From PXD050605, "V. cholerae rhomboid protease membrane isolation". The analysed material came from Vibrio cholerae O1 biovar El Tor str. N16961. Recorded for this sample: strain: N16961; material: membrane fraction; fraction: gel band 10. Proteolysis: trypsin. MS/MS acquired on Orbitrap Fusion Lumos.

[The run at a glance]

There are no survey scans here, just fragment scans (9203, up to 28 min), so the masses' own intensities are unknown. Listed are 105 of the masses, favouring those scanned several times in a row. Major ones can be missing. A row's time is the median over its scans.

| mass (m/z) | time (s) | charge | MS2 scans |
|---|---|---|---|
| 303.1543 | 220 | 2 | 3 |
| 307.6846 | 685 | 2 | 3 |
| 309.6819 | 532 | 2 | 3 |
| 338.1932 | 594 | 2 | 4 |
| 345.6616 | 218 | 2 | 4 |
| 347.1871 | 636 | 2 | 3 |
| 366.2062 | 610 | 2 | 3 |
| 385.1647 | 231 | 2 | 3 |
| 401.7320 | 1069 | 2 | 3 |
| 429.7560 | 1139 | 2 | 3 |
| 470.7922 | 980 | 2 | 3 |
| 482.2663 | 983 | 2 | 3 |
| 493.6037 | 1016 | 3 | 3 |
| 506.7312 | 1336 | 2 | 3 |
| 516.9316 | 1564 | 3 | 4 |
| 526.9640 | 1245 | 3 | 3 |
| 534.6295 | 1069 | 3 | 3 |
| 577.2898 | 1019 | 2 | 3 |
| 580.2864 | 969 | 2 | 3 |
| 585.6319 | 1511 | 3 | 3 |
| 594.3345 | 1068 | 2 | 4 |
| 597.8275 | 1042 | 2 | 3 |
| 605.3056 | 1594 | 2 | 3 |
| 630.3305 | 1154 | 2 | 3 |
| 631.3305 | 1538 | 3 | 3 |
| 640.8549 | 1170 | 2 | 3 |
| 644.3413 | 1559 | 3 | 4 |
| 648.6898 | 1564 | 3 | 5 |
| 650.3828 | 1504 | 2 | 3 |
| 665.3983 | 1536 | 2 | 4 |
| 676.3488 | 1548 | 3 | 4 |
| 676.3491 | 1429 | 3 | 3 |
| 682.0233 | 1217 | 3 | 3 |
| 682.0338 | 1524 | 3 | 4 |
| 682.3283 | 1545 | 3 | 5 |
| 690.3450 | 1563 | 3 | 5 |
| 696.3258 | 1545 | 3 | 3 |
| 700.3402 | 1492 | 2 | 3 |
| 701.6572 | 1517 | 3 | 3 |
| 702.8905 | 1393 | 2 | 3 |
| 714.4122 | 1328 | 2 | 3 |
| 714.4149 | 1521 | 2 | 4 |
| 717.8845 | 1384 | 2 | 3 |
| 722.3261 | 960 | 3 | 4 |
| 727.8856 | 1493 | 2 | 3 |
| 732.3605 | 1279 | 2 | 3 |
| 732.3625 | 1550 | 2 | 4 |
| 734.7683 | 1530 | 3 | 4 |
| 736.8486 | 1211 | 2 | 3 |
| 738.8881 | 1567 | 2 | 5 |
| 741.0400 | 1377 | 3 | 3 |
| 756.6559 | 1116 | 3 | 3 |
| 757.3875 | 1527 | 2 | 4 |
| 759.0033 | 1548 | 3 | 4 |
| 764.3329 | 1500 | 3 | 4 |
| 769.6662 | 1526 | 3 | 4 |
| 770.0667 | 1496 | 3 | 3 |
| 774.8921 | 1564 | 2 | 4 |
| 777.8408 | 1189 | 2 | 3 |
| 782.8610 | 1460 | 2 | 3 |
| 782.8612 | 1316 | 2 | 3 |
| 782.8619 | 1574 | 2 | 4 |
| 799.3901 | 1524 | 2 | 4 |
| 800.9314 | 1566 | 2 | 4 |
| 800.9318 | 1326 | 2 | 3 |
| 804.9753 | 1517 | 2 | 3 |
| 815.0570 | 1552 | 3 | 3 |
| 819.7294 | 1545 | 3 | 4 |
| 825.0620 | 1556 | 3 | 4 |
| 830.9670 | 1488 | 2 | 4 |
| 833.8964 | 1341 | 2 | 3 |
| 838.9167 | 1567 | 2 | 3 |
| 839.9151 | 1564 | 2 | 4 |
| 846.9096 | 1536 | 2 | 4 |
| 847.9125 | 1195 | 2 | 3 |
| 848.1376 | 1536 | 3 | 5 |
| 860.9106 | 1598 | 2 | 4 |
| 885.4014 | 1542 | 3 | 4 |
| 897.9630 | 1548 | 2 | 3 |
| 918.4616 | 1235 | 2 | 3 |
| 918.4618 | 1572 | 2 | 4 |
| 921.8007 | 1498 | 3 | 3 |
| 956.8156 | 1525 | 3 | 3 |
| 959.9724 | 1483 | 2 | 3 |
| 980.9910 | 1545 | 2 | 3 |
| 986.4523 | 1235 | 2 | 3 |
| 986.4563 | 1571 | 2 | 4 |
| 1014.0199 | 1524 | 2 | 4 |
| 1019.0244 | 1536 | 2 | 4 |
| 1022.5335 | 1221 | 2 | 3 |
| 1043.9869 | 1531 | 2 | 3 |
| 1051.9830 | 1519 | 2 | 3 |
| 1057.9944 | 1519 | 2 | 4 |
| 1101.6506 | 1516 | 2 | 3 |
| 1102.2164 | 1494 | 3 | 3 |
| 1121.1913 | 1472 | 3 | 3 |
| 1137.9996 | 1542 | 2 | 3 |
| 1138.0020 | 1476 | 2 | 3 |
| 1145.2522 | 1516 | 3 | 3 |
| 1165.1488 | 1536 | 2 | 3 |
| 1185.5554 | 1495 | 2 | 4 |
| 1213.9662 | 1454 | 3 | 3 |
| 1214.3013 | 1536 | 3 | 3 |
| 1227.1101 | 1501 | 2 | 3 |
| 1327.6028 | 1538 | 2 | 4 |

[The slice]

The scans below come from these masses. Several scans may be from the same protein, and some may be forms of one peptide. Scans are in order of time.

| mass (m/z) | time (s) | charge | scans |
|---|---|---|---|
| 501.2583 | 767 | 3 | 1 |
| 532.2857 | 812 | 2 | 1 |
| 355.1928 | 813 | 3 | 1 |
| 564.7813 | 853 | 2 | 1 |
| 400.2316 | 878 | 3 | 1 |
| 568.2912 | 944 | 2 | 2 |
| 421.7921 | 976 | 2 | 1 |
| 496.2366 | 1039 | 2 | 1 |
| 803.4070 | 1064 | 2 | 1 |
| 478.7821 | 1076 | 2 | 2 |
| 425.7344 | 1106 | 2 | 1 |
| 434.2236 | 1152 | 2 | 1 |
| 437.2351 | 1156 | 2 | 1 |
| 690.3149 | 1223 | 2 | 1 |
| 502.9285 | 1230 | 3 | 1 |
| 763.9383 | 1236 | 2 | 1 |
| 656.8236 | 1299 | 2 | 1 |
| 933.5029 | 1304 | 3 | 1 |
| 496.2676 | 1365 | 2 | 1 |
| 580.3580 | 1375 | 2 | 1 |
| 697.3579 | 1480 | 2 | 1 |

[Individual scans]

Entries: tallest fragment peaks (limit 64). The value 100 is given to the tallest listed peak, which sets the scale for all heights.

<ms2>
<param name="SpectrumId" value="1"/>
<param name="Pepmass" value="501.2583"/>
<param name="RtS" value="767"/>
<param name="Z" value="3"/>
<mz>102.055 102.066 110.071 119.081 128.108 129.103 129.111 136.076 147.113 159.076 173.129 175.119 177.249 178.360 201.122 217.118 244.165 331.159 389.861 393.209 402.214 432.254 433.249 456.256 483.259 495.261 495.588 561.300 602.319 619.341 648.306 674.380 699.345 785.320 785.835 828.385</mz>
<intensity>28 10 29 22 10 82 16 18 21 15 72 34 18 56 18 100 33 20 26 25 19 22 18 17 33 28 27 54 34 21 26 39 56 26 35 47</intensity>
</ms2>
Proposed peptide: IRGEQDELEKER
Conf.: near certain, 99%
Protein: DNA topoisomerase 4 subunit A (parC, Q9KPE0)
Fragment assignments: 699.345 = b6, 561.300 = y4, 828.385 = b7, 674.380 = y5, 175.119 = y1, 102.055 = imm E, 495.261 = precursor-18(3+), 495.588 = precursor-17(3+), 393.209 = y6-18(2+), 432.254 = y3, 402.214 = y6(2+), 456.256 = b4

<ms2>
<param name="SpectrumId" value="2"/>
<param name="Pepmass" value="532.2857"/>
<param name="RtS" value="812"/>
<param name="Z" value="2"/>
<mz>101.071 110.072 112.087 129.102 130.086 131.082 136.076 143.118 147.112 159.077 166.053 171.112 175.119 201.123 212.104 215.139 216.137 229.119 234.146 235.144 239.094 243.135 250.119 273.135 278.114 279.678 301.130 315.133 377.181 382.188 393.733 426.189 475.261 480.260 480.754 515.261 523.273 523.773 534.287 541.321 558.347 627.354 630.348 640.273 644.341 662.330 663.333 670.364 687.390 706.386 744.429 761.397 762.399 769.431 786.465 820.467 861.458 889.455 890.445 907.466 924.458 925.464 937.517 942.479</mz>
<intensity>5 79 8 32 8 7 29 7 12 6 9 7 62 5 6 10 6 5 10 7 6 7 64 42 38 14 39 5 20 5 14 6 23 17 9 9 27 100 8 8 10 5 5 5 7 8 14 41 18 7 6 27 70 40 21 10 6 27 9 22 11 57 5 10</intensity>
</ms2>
Proposed peptide: NYVENIRR
Conf.: near certain, 99%
Protein: Membrane-bound lytic murein transglycosylase F (mltF, Q9KTN5)
Fragment assignments: 523.773 = precursor-17(2+), 250.119 = a2, 175.119 = y1, 670.364 = y5-17, 769.431 = y6-17, 278.114 = b2, 136.076 = imm Y, 889.455 = b7, 475.261 = y7(2+), 786.465 = y6, 377.181 = b3, 687.390 = y5, 393.733 = y6(2+), 279.678 = y4(2+), 558.347 = y4, 112.087 = imm R-17, 541.321 = y4-17, 861.458 = a7, 201.123 = int VE-28, 229.119 = int VE

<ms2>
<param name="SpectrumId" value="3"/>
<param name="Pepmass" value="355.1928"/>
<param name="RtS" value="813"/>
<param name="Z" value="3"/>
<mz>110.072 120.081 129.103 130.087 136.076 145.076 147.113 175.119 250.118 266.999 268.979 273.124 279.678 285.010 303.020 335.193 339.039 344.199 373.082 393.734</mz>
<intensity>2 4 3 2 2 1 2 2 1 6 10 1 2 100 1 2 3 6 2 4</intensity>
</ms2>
The same neutral mass as scan 2, in a different charge state and at about the same time. Recurring here: that scan's y1, y4(2+) and y6(2+).
Proposed peptide: NYVENIRR
Conf.: very likely, 90%
Protein: Membrane-bound lytic murein transglycosylase F (mltF, Q9KTN5)
Fragment assignments: 344.199 = y5(2+), 393.734 = y6(2+), 136.076 = imm Y, 335.193 = y5-18(2+), 279.678 = y4(2+), 175.119 = y1, 250.118 = a2

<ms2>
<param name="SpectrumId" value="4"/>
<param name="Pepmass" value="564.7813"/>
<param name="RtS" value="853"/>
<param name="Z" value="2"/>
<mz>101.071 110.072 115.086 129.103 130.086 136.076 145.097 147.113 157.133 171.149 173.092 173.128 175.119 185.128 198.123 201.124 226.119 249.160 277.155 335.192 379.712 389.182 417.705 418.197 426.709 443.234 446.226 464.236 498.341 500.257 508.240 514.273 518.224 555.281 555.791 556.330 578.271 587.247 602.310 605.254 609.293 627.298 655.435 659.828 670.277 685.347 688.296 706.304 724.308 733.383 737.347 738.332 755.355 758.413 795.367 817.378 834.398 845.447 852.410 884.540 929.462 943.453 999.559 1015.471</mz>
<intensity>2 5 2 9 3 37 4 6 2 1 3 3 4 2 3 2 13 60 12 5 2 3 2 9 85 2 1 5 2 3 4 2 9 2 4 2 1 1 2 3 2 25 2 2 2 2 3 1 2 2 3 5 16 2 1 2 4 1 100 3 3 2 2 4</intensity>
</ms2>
Proposed peptide: IYPQYESTK
Conf.: near certain, 99%
Protein: Chemotaxis protein CheV, putative (VC_A0954, Q9KKZ6)
Fragment assignments: 852.410 = y7, 426.709 = y7(2+), 249.160 = a2, 136.076 = imm Y, 627.298 = y5, 755.355 = y6, 226.119 = int PQ, 277.155 = b2, 418.197 = y7-17(2+), 518.224 = int PQYE, 129.103 = y1-18, 147.113 = y1, 464.236 = y4, 738.332 = y6-17, 335.192 = y3, 1015.471 = y8, 508.240 = y8(2+), 834.398 = y7-18, 389.182 = int YPQ, 605.254 = int PQYES, 198.123 = int PQ-28, 737.347 = y6-18, 130.086 = y1-17, 417.705 = y7-18(2+), 101.071 = imm Q, 609.293 = y5-18, 446.226 = y4-18, 706.304 = int PQYEST

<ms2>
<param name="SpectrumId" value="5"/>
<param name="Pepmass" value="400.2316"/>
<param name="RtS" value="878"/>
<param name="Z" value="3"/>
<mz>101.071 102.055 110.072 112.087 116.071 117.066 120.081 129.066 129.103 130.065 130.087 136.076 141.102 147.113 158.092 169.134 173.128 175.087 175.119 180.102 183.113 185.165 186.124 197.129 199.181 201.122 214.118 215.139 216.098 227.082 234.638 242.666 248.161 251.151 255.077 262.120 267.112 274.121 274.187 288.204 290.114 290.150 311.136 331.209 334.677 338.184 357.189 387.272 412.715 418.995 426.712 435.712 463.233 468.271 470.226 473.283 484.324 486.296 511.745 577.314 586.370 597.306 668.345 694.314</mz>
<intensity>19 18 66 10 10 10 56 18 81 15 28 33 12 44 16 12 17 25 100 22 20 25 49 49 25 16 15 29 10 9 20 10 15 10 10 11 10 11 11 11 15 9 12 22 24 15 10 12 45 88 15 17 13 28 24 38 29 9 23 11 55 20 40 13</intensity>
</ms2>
Proposed peptide: NNVHHLPVLR
Conf.: very likely, 90%
Protein: Cyclic nucleotide binding protein (VC_1291, Q9KSG5)
Fragment assignments: 175.119 = y1, 110.072 = imm H, 484.324 = y4, 158.092 = y1-17, 311.136 = b3-17, 387.272 = y3, 288.204 = y2, 242.666 = y4(2+), 112.087 = imm R-17

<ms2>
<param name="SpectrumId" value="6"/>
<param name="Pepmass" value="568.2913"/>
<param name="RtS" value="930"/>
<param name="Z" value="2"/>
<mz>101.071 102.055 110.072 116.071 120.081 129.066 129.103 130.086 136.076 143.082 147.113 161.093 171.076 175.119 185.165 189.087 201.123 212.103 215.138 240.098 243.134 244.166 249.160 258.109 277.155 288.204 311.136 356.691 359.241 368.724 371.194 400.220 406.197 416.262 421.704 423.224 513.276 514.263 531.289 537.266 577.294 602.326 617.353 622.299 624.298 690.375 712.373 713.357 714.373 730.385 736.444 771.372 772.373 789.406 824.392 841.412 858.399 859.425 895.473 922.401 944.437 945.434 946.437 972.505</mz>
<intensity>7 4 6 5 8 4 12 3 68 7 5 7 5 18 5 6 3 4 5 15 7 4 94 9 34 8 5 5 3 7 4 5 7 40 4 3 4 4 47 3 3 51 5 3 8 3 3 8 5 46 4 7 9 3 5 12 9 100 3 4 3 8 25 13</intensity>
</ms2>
Proposed peptide: YLEQADGAIR
Conf.: near certain, 99%
Protein: Anti-sigma F factor antagonist, putative (VC_A1087, Q9KKL6)
Fragment assignments: 859.425 = y8, 249.160 = a2, 136.076 = imm Y, 602.326 = y6, 531.289 = y5, 730.385 = y7, 416.262 = y4, 277.155 = b2, 175.119 = y1, 240.098 = int EQ-18, 972.505 = y9, 841.412 = y8-18, 258.109 = int EQ, 713.357 = y7-17, 288.204 = y2, 406.197 = b3, 243.134 = int LE, 101.071 = imm Q, 215.138 = int LE-28, 356.691 = y7-18(2+), 514.263 = y5-17, 102.055 = imm E, 513.276 = y5-18, 421.704 = y8-17(2+), 129.066 = int GA, 371.194 = int LEQ, 712.373 = y7-18, 359.241 = y3, 944.437 = b9-17

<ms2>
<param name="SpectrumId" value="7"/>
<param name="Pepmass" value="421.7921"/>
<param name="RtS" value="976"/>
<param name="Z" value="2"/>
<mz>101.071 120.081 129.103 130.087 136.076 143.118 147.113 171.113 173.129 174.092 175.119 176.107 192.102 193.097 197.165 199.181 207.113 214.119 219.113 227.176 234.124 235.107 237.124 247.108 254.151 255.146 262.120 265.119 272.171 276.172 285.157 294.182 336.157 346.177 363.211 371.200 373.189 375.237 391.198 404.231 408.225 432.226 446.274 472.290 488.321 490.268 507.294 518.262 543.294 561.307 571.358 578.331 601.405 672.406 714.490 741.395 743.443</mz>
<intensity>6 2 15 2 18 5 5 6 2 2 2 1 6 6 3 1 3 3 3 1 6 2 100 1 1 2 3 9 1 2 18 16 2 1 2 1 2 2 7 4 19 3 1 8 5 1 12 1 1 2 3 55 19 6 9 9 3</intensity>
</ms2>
Proposed peptide: KILLISR
Conf.: very likely, 90%
Protein: Anti-sigma F factor antagonist, putative (VC_A1087, Q9KKL6)
Fragment assignments: 601.405 = y5, 714.490 = y6, 488.321 = y4, 175.119 = y1, 375.237 = y3
Likely also present: TYAVNFK, 2+, precursor 421.72. Ions: 147.113 = y1, 265.119 = b2, 294.182 = y2, 336.157 = b3, 408.225 = y3, 507.294 = y4, 578.331 = y5, 741.395 = y6

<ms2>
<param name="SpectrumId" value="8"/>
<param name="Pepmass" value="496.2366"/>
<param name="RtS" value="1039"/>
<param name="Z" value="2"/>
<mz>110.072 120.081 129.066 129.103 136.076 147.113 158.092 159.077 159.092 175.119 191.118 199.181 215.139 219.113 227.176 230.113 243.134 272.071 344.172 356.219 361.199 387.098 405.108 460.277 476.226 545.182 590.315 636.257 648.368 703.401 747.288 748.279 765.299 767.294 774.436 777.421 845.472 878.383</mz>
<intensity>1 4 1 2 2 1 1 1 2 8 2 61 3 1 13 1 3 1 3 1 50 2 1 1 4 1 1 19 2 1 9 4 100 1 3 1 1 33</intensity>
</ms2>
Proposed peptide: IIEC[+57.0215]DWR
Conf.: near certain, 99%
Protein: Chemotaxis protein CheV, putative (VC_A0954, Q9KKZ6)
Fragment assignments: 765.299 = y5, 199.181 = a2, 361.199 = y2, 878.383 = y6, 636.257 = y4, 227.176 = b2, 747.288 = y5-18, 175.119 = y1, 748.279 = y5-17, 476.226 = y3, 243.134 = int IE, 215.139 = int IE-28, 344.172 = y2-17, 159.092 = imm W, 387.098 = int EC[+57.0215]D-18, 405.108 = int EC[+57.0215]D, 158.092 = y1-17, 356.219 = b3
Likely also present: FAALESAGVK, 2+, precursor 496.77. Ions: 147.113 = y1, 219.113 = b2, 590.315 = y6, 703.401 = y7, 774.436 = y8, 845.472 = y9

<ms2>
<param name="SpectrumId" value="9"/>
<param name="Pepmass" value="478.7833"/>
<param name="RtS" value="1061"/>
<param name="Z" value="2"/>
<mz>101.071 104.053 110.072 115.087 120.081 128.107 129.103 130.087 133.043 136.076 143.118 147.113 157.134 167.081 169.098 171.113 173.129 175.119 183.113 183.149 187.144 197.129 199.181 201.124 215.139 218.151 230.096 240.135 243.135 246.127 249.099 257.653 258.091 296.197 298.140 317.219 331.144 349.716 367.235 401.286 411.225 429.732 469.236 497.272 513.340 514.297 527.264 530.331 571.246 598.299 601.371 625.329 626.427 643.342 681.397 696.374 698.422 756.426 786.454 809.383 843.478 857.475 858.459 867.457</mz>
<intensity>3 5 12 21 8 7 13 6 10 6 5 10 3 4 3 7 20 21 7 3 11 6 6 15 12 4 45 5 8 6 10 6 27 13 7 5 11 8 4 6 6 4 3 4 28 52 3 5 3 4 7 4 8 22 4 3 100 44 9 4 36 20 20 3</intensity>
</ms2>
Proposed peptide: IGC[+57.0215]LPVVAK
Conf.: near certain, 99%
Protein: Acetoin utilization protein AcuB, putative (VC_0737, Q9KTZ3)
Fragment assignments: 843.478 = y8, 513.340 = y5, 201.124 = y2-17, 129.103 = y1-18, 331.144 = b3, 147.113 = y1, 133.043 = imm C(cam), 786.454 = y7, 626.427 = y6, 171.113 = b2, 130.087 = y1-17, 317.219 = y3, 143.118 = a2, 218.151 = y2
Likely also present: VTLEPLER, 2+, precursor 478.77. Ions: 175.119 = y1, 514.297 = y4, 643.342 = y5, 756.426 = y6, 857.475 = y7

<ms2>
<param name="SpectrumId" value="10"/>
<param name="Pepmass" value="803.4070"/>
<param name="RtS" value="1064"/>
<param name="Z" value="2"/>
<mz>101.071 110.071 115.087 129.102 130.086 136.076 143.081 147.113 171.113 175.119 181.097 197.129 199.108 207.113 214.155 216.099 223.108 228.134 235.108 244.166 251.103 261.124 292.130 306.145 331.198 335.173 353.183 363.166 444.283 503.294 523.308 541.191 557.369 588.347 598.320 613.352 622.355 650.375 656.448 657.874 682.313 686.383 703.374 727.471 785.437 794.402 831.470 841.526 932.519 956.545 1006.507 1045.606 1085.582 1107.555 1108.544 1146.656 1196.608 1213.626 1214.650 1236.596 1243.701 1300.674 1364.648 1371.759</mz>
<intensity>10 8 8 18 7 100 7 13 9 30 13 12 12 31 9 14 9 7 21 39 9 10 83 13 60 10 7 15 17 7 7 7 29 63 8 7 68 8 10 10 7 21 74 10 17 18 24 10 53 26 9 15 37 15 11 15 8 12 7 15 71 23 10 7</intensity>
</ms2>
Proposed peptide: AAYSQEDNAVIISPK
Conf.: near certain, 99%
Protein: Arginine N-succinyltransferase (VC_2617, Q9KNW3)
Fragment assignments: 136.076 = imm Y, 331.198 = y3, 244.166 = y2, 1085.582 = y10, 557.369 = y5, 956.545 = y9, 1300.674 = y12, 794.402 = precursor-18(2+), 129.102 = y1-18, 444.283 = y4, 147.113 = y1, 306.145 = b3, 841.526 = y8, 727.471 = y7, 101.071 = imm Q, 115.087 = a2, 1196.608 = y11-17, 598.320 = y11-18(2+), 143.081 = b2, 130.086 = y1-17

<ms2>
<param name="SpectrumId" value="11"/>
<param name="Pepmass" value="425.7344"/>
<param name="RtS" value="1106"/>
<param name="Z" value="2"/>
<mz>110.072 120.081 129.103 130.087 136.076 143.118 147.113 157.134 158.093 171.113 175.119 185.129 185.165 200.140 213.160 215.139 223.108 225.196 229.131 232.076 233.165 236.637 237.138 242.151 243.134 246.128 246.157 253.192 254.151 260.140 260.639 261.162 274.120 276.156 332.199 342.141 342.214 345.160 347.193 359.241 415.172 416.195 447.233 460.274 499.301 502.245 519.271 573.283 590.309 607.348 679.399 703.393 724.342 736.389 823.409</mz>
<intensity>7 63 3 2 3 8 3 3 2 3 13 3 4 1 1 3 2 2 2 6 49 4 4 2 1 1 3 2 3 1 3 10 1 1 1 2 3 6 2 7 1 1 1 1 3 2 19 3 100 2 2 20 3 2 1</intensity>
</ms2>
Proposed peptide: FLAC[+57.0215]LAR
Conf.: near certain, 99%
Protein: Cyclic nucleotide binding protein (VC_1291, Q9KSG5)
Fragment assignments: 590.309 = y5, 120.081 = imm F, 233.165 = a2, 703.393 = y6, 519.271 = y4, 175.119 = y1, 261.162 = b2, 359.241 = y3, 345.160 = int LAC[+57.0215], 232.076 = int AC[+57.0215], 246.157 = y2, 185.129 = int LA, 342.214 = y3-17, 157.134 = int LA-28, 573.283 = y5-17, 229.131 = y2-17, 158.093 = y1-17, 502.245 = y4-17, 246.128 = int C[+57.0215]L-28, 332.199 = b3, 260.140 = y4(2+), 274.120 = int C[+57.0215]L, 416.195 = int AC[+57.0215]LA

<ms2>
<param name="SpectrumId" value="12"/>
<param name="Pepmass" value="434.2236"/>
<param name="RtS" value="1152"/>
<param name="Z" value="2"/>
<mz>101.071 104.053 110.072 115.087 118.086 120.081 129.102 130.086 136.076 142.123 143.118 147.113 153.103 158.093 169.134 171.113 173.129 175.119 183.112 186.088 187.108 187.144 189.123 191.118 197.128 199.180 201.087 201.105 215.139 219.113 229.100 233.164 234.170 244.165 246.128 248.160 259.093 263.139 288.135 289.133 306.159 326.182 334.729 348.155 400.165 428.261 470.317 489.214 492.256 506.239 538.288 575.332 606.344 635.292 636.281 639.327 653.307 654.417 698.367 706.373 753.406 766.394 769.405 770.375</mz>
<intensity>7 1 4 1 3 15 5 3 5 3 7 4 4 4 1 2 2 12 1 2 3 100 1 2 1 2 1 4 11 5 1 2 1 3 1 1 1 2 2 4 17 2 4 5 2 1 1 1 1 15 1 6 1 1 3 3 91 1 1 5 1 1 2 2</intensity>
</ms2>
Proposed peptide: TIFAEMR
Conf.: near certain, 99%
Protein: Arginine N-succinyltransferase (VC_2617, Q9KNW3)
Fragment assignments: 187.144 = a2, 653.307 = y5, 306.159 = y2, 506.239 = y4, 120.081 = imm F, 175.119 = y1, 215.139 = b2, 219.113 = int FA, 348.155 = int FAE, 158.093 = y1-17, 289.133 = y2-17, 636.281 = y5-17, 191.118 = int FA-28, 635.292 = y5-18, 766.394 = y6, 489.214 = y4-17, 197.128 = b2-18, 104.053 = imm M, 201.087 = int AE

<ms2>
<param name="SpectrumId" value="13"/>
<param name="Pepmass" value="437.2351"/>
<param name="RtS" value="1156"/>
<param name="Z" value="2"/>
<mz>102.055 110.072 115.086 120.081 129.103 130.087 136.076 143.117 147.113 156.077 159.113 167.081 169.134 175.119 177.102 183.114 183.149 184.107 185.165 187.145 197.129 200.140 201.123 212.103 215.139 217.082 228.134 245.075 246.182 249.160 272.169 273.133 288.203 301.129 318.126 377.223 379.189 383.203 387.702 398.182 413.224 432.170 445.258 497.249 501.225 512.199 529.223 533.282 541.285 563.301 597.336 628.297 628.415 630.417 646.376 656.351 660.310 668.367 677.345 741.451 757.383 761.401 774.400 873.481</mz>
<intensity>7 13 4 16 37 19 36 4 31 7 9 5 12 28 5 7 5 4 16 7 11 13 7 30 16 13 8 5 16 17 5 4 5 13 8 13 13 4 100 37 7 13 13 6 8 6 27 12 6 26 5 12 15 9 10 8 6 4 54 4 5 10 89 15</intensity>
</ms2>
Proposed peptide: VPNWMVK
Conf.: near certain, 99%
Protein: Methylenetetrahydrofolate reductase (VC_2685, Q9KNP6)
Fragment assignments: 387.702 = y6(2+), 774.400 = y6, 677.345 = y5, 129.103 = y1-18, 398.182 = int PNW, 147.113 = y1, 212.103 = int PN, 529.223 = int PNWM, 563.301 = y4, 130.087 = y1-17, 246.182 = y2, 301.129 = int NW, 432.170 = int NWM, 377.223 = y3, 379.189 = y6-17(2+), 169.134 = a2, 628.297 = b5, 197.129 = b2, 318.126 = int WM, 497.249 = b4, 184.107 = int PN-28, 273.133 = int NW-28

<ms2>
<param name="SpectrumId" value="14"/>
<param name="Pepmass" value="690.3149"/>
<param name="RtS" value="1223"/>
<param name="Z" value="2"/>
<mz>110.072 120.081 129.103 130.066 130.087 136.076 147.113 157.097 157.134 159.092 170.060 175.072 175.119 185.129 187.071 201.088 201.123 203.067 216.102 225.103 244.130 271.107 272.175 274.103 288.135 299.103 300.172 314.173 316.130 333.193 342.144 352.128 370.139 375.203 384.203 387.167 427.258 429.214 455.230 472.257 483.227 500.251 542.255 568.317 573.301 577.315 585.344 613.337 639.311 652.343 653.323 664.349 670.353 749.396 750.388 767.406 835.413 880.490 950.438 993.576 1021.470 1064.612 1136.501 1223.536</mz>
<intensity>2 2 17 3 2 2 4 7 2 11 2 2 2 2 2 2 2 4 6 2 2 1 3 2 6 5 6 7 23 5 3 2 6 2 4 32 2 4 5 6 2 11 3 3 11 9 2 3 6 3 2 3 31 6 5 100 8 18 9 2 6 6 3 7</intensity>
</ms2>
Proposed peptide: GVSDADGNSPFWK
Conf.: near certain, 99%
Protein: Arginine N-succinyltransferase (VC_2617, Q9KNW3)
Fragment assignments: 129.103 = a2, 159.092 = imm W, 577.315 = y4, 950.438 = y8, 835.413 = y7, 1223.536 = y11, 157.097 = b2, 1021.470 = y9, 333.193 = y2, 147.113 = y1, 664.349 = y5, 1136.501 = y10, 130.087 = y1-17, 244.130 = b3, 274.103 = int SDA, 120.081 = imm F
Likely also present: WEAILPPPNGTGK, 2+, precursor 690.37. Ions: 316.130 = b2, 387.167 = b3, 500.251 = b4, 573.301 = y6, 613.337 = b5, 670.353 = y7, 767.406 = y8, 880.490 = y9, 993.576 = y10, 1064.612 = y11

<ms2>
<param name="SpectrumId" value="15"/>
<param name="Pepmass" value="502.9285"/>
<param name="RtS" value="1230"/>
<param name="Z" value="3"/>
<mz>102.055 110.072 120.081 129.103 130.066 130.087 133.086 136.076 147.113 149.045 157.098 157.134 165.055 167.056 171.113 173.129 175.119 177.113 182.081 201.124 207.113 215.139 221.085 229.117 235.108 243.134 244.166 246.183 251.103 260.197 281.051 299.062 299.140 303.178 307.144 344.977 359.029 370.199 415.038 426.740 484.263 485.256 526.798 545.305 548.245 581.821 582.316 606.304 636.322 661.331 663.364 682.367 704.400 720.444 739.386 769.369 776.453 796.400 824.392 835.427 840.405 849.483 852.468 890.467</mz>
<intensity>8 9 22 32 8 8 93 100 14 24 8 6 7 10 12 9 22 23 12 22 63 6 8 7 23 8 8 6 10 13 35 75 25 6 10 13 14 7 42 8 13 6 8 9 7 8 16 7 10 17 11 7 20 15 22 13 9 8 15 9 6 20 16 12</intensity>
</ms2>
Proposed peptide: YYQSIIGHLEQR
Conf.: near certain, 99%
Protein: Membrane-bound lytic murein transglycosylase F (mltF, Q9KTN5)
Fragment assignments: 136.076 = imm Y, 299.140 = a2, 739.386 = y6, 175.119 = y1, 582.316 = y10-17(2+), 852.468 = y7, 545.305 = y4, 110.072 = imm H, 526.798 = y9(2+), 581.821 = y10-18(2+), 102.055 = imm E, 426.740 = y7(2+), 682.367 = y5, 370.199 = y6(2+), 303.178 = y2

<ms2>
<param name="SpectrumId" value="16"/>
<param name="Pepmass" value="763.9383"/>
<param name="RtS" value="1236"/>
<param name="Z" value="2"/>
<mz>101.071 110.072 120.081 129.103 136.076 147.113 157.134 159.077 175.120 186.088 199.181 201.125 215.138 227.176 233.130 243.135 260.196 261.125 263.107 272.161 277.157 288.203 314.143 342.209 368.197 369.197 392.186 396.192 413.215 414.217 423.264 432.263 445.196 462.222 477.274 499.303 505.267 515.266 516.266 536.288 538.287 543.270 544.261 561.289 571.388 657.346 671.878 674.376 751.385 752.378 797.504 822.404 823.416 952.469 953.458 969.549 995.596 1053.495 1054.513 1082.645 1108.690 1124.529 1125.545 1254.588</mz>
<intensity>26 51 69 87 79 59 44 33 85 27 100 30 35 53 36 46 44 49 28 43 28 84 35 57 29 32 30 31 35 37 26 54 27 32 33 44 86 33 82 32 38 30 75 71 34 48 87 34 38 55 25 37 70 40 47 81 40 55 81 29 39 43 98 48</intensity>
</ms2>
Proposed peptide: ALPYIGDGLKPVQR
Conf.: very likely, 90%
Protein: DNA topoisomerase 4 subunit A (parC, Q9KPE0)
Fragment assignments: 671.878 = y12(2+), 175.120 = y1, 969.549 = y9, 136.076 = imm Y, 499.303 = y4, 157.134 = a2, 1082.645 = y10, 101.071 = imm Q, 797.504 = y7

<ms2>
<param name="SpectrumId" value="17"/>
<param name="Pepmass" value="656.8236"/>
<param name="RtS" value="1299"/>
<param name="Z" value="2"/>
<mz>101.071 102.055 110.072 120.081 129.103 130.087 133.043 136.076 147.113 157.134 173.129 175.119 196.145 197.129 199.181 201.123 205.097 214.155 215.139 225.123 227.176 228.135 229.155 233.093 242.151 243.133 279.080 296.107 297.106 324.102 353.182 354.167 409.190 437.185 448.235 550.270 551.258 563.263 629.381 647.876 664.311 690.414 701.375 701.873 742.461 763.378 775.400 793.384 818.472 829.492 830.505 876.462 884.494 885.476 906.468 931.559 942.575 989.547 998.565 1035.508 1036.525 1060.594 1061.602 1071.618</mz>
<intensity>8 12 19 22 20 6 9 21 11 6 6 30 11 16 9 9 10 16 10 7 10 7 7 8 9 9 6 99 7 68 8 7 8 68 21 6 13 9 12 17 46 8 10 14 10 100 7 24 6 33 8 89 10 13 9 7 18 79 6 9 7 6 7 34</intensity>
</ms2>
Proposed peptide: C[+57.0215]YLIVTDC[+57.0215]LR
Conf.: near certain, 99%
Protein: Chemotaxis protein CheV, putative (VC_A0954, Q9KKZ6)
Fragment assignments: 763.378 = y6, 296.107 = a2, 876.462 = y7, 989.547 = y8, 324.102 = b2, 437.185 = b3, 664.311 = y5, 175.119 = y1, 136.076 = imm Y, 448.235 = y3, 227.176 = int LI, 199.181 = int LI-28, 133.043 = a1, 201.123 = int VT, 563.263 = y4, 409.190 = a3, 550.270 = b4, 173.129 = int VT-28
Likely also present: QIELSLQQVVR, 2+, precursor 656.88. Ions: 242.151 = b2, 742.461 = y6, 829.492 = y7, 942.575 = y8, 1071.618 = y9

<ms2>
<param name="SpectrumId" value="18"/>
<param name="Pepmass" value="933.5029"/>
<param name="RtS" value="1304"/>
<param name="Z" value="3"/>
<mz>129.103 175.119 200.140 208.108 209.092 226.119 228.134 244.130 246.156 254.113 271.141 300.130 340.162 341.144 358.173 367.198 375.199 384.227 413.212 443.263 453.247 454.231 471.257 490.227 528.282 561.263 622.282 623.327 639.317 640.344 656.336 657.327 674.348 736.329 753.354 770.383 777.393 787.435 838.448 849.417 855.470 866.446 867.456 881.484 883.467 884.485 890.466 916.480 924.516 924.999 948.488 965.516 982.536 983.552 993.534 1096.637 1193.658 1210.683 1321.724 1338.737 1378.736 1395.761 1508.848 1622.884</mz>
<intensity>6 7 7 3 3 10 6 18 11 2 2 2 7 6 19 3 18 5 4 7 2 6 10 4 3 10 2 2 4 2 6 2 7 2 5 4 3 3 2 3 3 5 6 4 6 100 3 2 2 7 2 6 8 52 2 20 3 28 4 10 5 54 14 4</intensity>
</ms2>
Proposed peptide: no reliable match

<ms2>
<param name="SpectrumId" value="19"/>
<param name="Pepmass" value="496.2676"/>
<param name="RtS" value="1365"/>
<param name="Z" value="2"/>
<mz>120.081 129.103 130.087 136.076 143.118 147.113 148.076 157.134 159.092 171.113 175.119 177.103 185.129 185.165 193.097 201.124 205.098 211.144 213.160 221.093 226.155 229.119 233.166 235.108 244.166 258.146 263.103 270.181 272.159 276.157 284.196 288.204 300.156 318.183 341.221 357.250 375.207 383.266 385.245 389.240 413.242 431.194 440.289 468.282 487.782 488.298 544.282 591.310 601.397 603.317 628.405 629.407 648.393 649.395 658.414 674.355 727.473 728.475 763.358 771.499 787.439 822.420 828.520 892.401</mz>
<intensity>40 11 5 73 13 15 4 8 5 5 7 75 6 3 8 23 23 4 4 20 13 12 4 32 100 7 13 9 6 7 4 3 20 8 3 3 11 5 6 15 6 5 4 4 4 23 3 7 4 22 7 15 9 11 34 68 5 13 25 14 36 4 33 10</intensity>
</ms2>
Proposed peptide: GFIADLMPK
Conf.: near certain, 99%
Protein: Arginine N-succinyltransferase (VC_2617, Q9KNW3)
Fragment assignments: 244.166 = y2, 177.103 = a2, 674.355 = y6, 120.081 = imm F, 787.439 = y7, 205.098 = b2, 201.124 = int DL-28, 603.317 = y5, 300.156 = int IAD, 147.113 = y1, 226.155 = y2-18, 229.119 = int DL, 129.103 = y1-18, 375.207 = y3, 157.134 = int IA-28, 318.183 = b3, 185.129 = int IA, 413.242 = int IADL, 431.194 = int ADLM, 130.087 = y1-17

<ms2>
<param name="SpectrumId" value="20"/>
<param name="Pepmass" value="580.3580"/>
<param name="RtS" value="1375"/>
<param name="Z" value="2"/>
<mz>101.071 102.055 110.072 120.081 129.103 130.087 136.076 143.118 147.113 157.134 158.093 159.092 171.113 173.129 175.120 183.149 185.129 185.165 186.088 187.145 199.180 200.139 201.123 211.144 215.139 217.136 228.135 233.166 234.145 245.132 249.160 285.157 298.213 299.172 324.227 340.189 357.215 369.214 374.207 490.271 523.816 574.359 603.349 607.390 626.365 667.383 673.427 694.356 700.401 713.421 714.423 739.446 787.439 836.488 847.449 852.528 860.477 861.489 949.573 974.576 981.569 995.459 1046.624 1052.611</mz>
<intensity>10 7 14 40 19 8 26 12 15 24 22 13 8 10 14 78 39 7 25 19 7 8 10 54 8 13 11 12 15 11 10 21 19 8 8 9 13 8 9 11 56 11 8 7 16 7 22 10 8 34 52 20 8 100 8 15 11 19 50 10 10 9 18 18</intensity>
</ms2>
Proposed peptide: LPIYVNLLSK
Conf.: near certain, 99%
Protein: Arginine N-succinyltransferase (VC_2617, Q9KNW3)
Fragment assignments: 836.488 = y7, 183.149 = a2, 523.816 = y9(2+), 211.144 = b2, 949.573 = y8, 136.076 = imm Y, 673.427 = y6, 129.103 = y1-18, 1046.624 = y9, 147.113 = y1, 234.145 = y2, 574.359 = y5, 374.207 = int PIY, 130.087 = y1-17, 324.227 = b3, 700.401 = b6

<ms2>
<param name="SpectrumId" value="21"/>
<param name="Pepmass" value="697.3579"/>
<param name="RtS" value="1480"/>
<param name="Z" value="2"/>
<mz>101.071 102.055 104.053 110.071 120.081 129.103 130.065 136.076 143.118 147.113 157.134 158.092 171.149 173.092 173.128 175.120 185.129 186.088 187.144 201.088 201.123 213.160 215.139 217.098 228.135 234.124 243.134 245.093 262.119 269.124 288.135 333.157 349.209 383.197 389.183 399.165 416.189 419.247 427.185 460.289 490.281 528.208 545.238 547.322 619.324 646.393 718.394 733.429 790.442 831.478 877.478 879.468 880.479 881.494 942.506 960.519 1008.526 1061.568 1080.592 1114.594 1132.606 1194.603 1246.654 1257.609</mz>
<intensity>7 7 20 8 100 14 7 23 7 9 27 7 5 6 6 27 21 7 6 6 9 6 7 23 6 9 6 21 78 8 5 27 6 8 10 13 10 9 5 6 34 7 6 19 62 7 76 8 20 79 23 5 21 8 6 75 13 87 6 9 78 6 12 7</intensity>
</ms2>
Proposed peptide: FNATELVEAMLR
Conf.: near certain, 99%
Protein: Chemotaxis protein CheV, putative (VC_A0954, Q9KKZ6)
Fragment assignments: 120.081 = imm F, 1061.568 = y9, 831.478 = y7, 1132.606 = y10, 262.119 = b2, 718.394 = y6, 960.519 = y8, 619.324 = y5, 490.281 = y4, 175.120 = y1, 333.157 = b3, 245.093 = b2-17, 104.053 = imm M, 1246.654 = y11, 416.189 = b4-18, 234.124 = a2, 1114.594 = y10-18, 419.247 = y3, 186.088 = int NA, 102.055 = imm E, 215.139 = int EL-28, 158.092 = y1-17, 942.506 = y8-18, 243.134 = int EL, 173.092 = int AT, 201.088 = int EA, 545.238 = b5-18, 213.160 = int LV
Likely also present: IAAEMVDSMMMSGSVSAITR, 3+, precursor 696.32. Ions: 185.129 = b2, 460.289 = y4, 547.322 = y5, 646.393 = y6, 790.442 = y8, 877.478 = y9

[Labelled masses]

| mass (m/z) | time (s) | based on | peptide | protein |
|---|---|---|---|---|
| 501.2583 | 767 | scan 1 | IRGEQDELEKER | parC |
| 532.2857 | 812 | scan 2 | NYVENIRR | mltF |
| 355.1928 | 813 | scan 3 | NYVENIRR | mltF |
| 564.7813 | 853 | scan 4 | IYPQYESTK | Chemotaxis protein CheV, putative (Q9KKZ6) |
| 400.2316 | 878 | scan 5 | NNVHHLPVLR | Cyclic nucleotide binding protein (Q9KSG5) |
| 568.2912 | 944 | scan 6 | YLEQADGAIR | Anti-sigma F factor antagonist, putative (Q9KKL6) |
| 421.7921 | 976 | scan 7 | KILLISR | Anti-sigma F factor antagonist, putative (Q9KKL6) |
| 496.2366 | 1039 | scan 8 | IIEC[+57.0215]DWR | Chemotaxis protein CheV, putative (Q9KKZ6) |
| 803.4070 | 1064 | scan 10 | AAYSQEDNAVIISPK | Arginine N-succinyltransferase (Q9KNW3) |
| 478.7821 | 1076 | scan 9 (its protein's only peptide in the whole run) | IGC[+57.0215]LPVVAK | Acetoin utilization protein AcuB, putative (Q9KTZ3) (rests on one peptide) |
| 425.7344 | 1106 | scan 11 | FLAC[+57.0215]LAR | Cyclic nucleotide binding protein (Q9KSG5) |
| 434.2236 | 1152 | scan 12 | TIFAEMR | Arginine N-succinyltransferase (Q9KNW3) |
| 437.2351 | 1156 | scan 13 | VPNWMVK | Methylenetetrahydrofolate reductase (Q9KNP6) |
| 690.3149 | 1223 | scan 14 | GVSDADGNSPFWK | Arginine N-succinyltransferase (Q9KNW3) |
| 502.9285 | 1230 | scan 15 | YYQSIIGHLEQR | mltF |
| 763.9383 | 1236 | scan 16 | ALPYIGDGLKPVQR | parC |
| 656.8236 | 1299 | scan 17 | C[+57.0215]YLIVTDC[+57.0215]LR | Chemotaxis protein CheV, putative (Q9KKZ6) |
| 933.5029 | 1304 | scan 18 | unassigned | - |
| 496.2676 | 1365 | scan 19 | GFIADLMPK | Arginine N-succinyltransferase (Q9KNW3) |
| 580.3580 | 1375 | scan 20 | LPIYVNLLSK | Arginine N-succinyltransferase (Q9KNW3) |
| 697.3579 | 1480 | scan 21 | FNATELVEAMLR | Chemotaxis protein CheV, putative (Q9KKZ6) |

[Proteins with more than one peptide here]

- Scans 1 and 16: 2 peptides of DNA topoisomerase 4 subunit A (parC, Q9KPE0). These scans cover residues 35-48 and 438-449 of its 761 residues.
- Scans 2, 3 and 15: 2 peptides of Membrane-bound lytic murein transglycosylase F (mltF, Q9KTN5). These scans cover residues 449-468 of its 530 residues.
- Scans 4, 8, 17 and 21: 4 peptides of Chemotaxis protein CheV, putative (VC_A0954, Q9KKZ6). These scans cover residues 85-94, 107-113, 151-159 and 282-293 of its 306 residues.
- Scans 5 and 11: 2 peptides of Cyclic nucleotide binding protein (VC_1291, Q9KSG5). These scans cover residues 261-270 and 488-494 of its 637 residues.
- Scans 6 and 7: 2 peptides of Anti-sigma F factor antagonist, putative (VC_A1087, Q9KKL6). These scans cover residues 66-75 and 85-91 of its 99 residues.
- Scans 10, 12, 14, 19 and 20: 5 peptides of Arginine N-succinyltransferase (VC_2617, Q9KNW3). These scans cover residues 173-192, 216-234 and 320-334 of its 352 residues.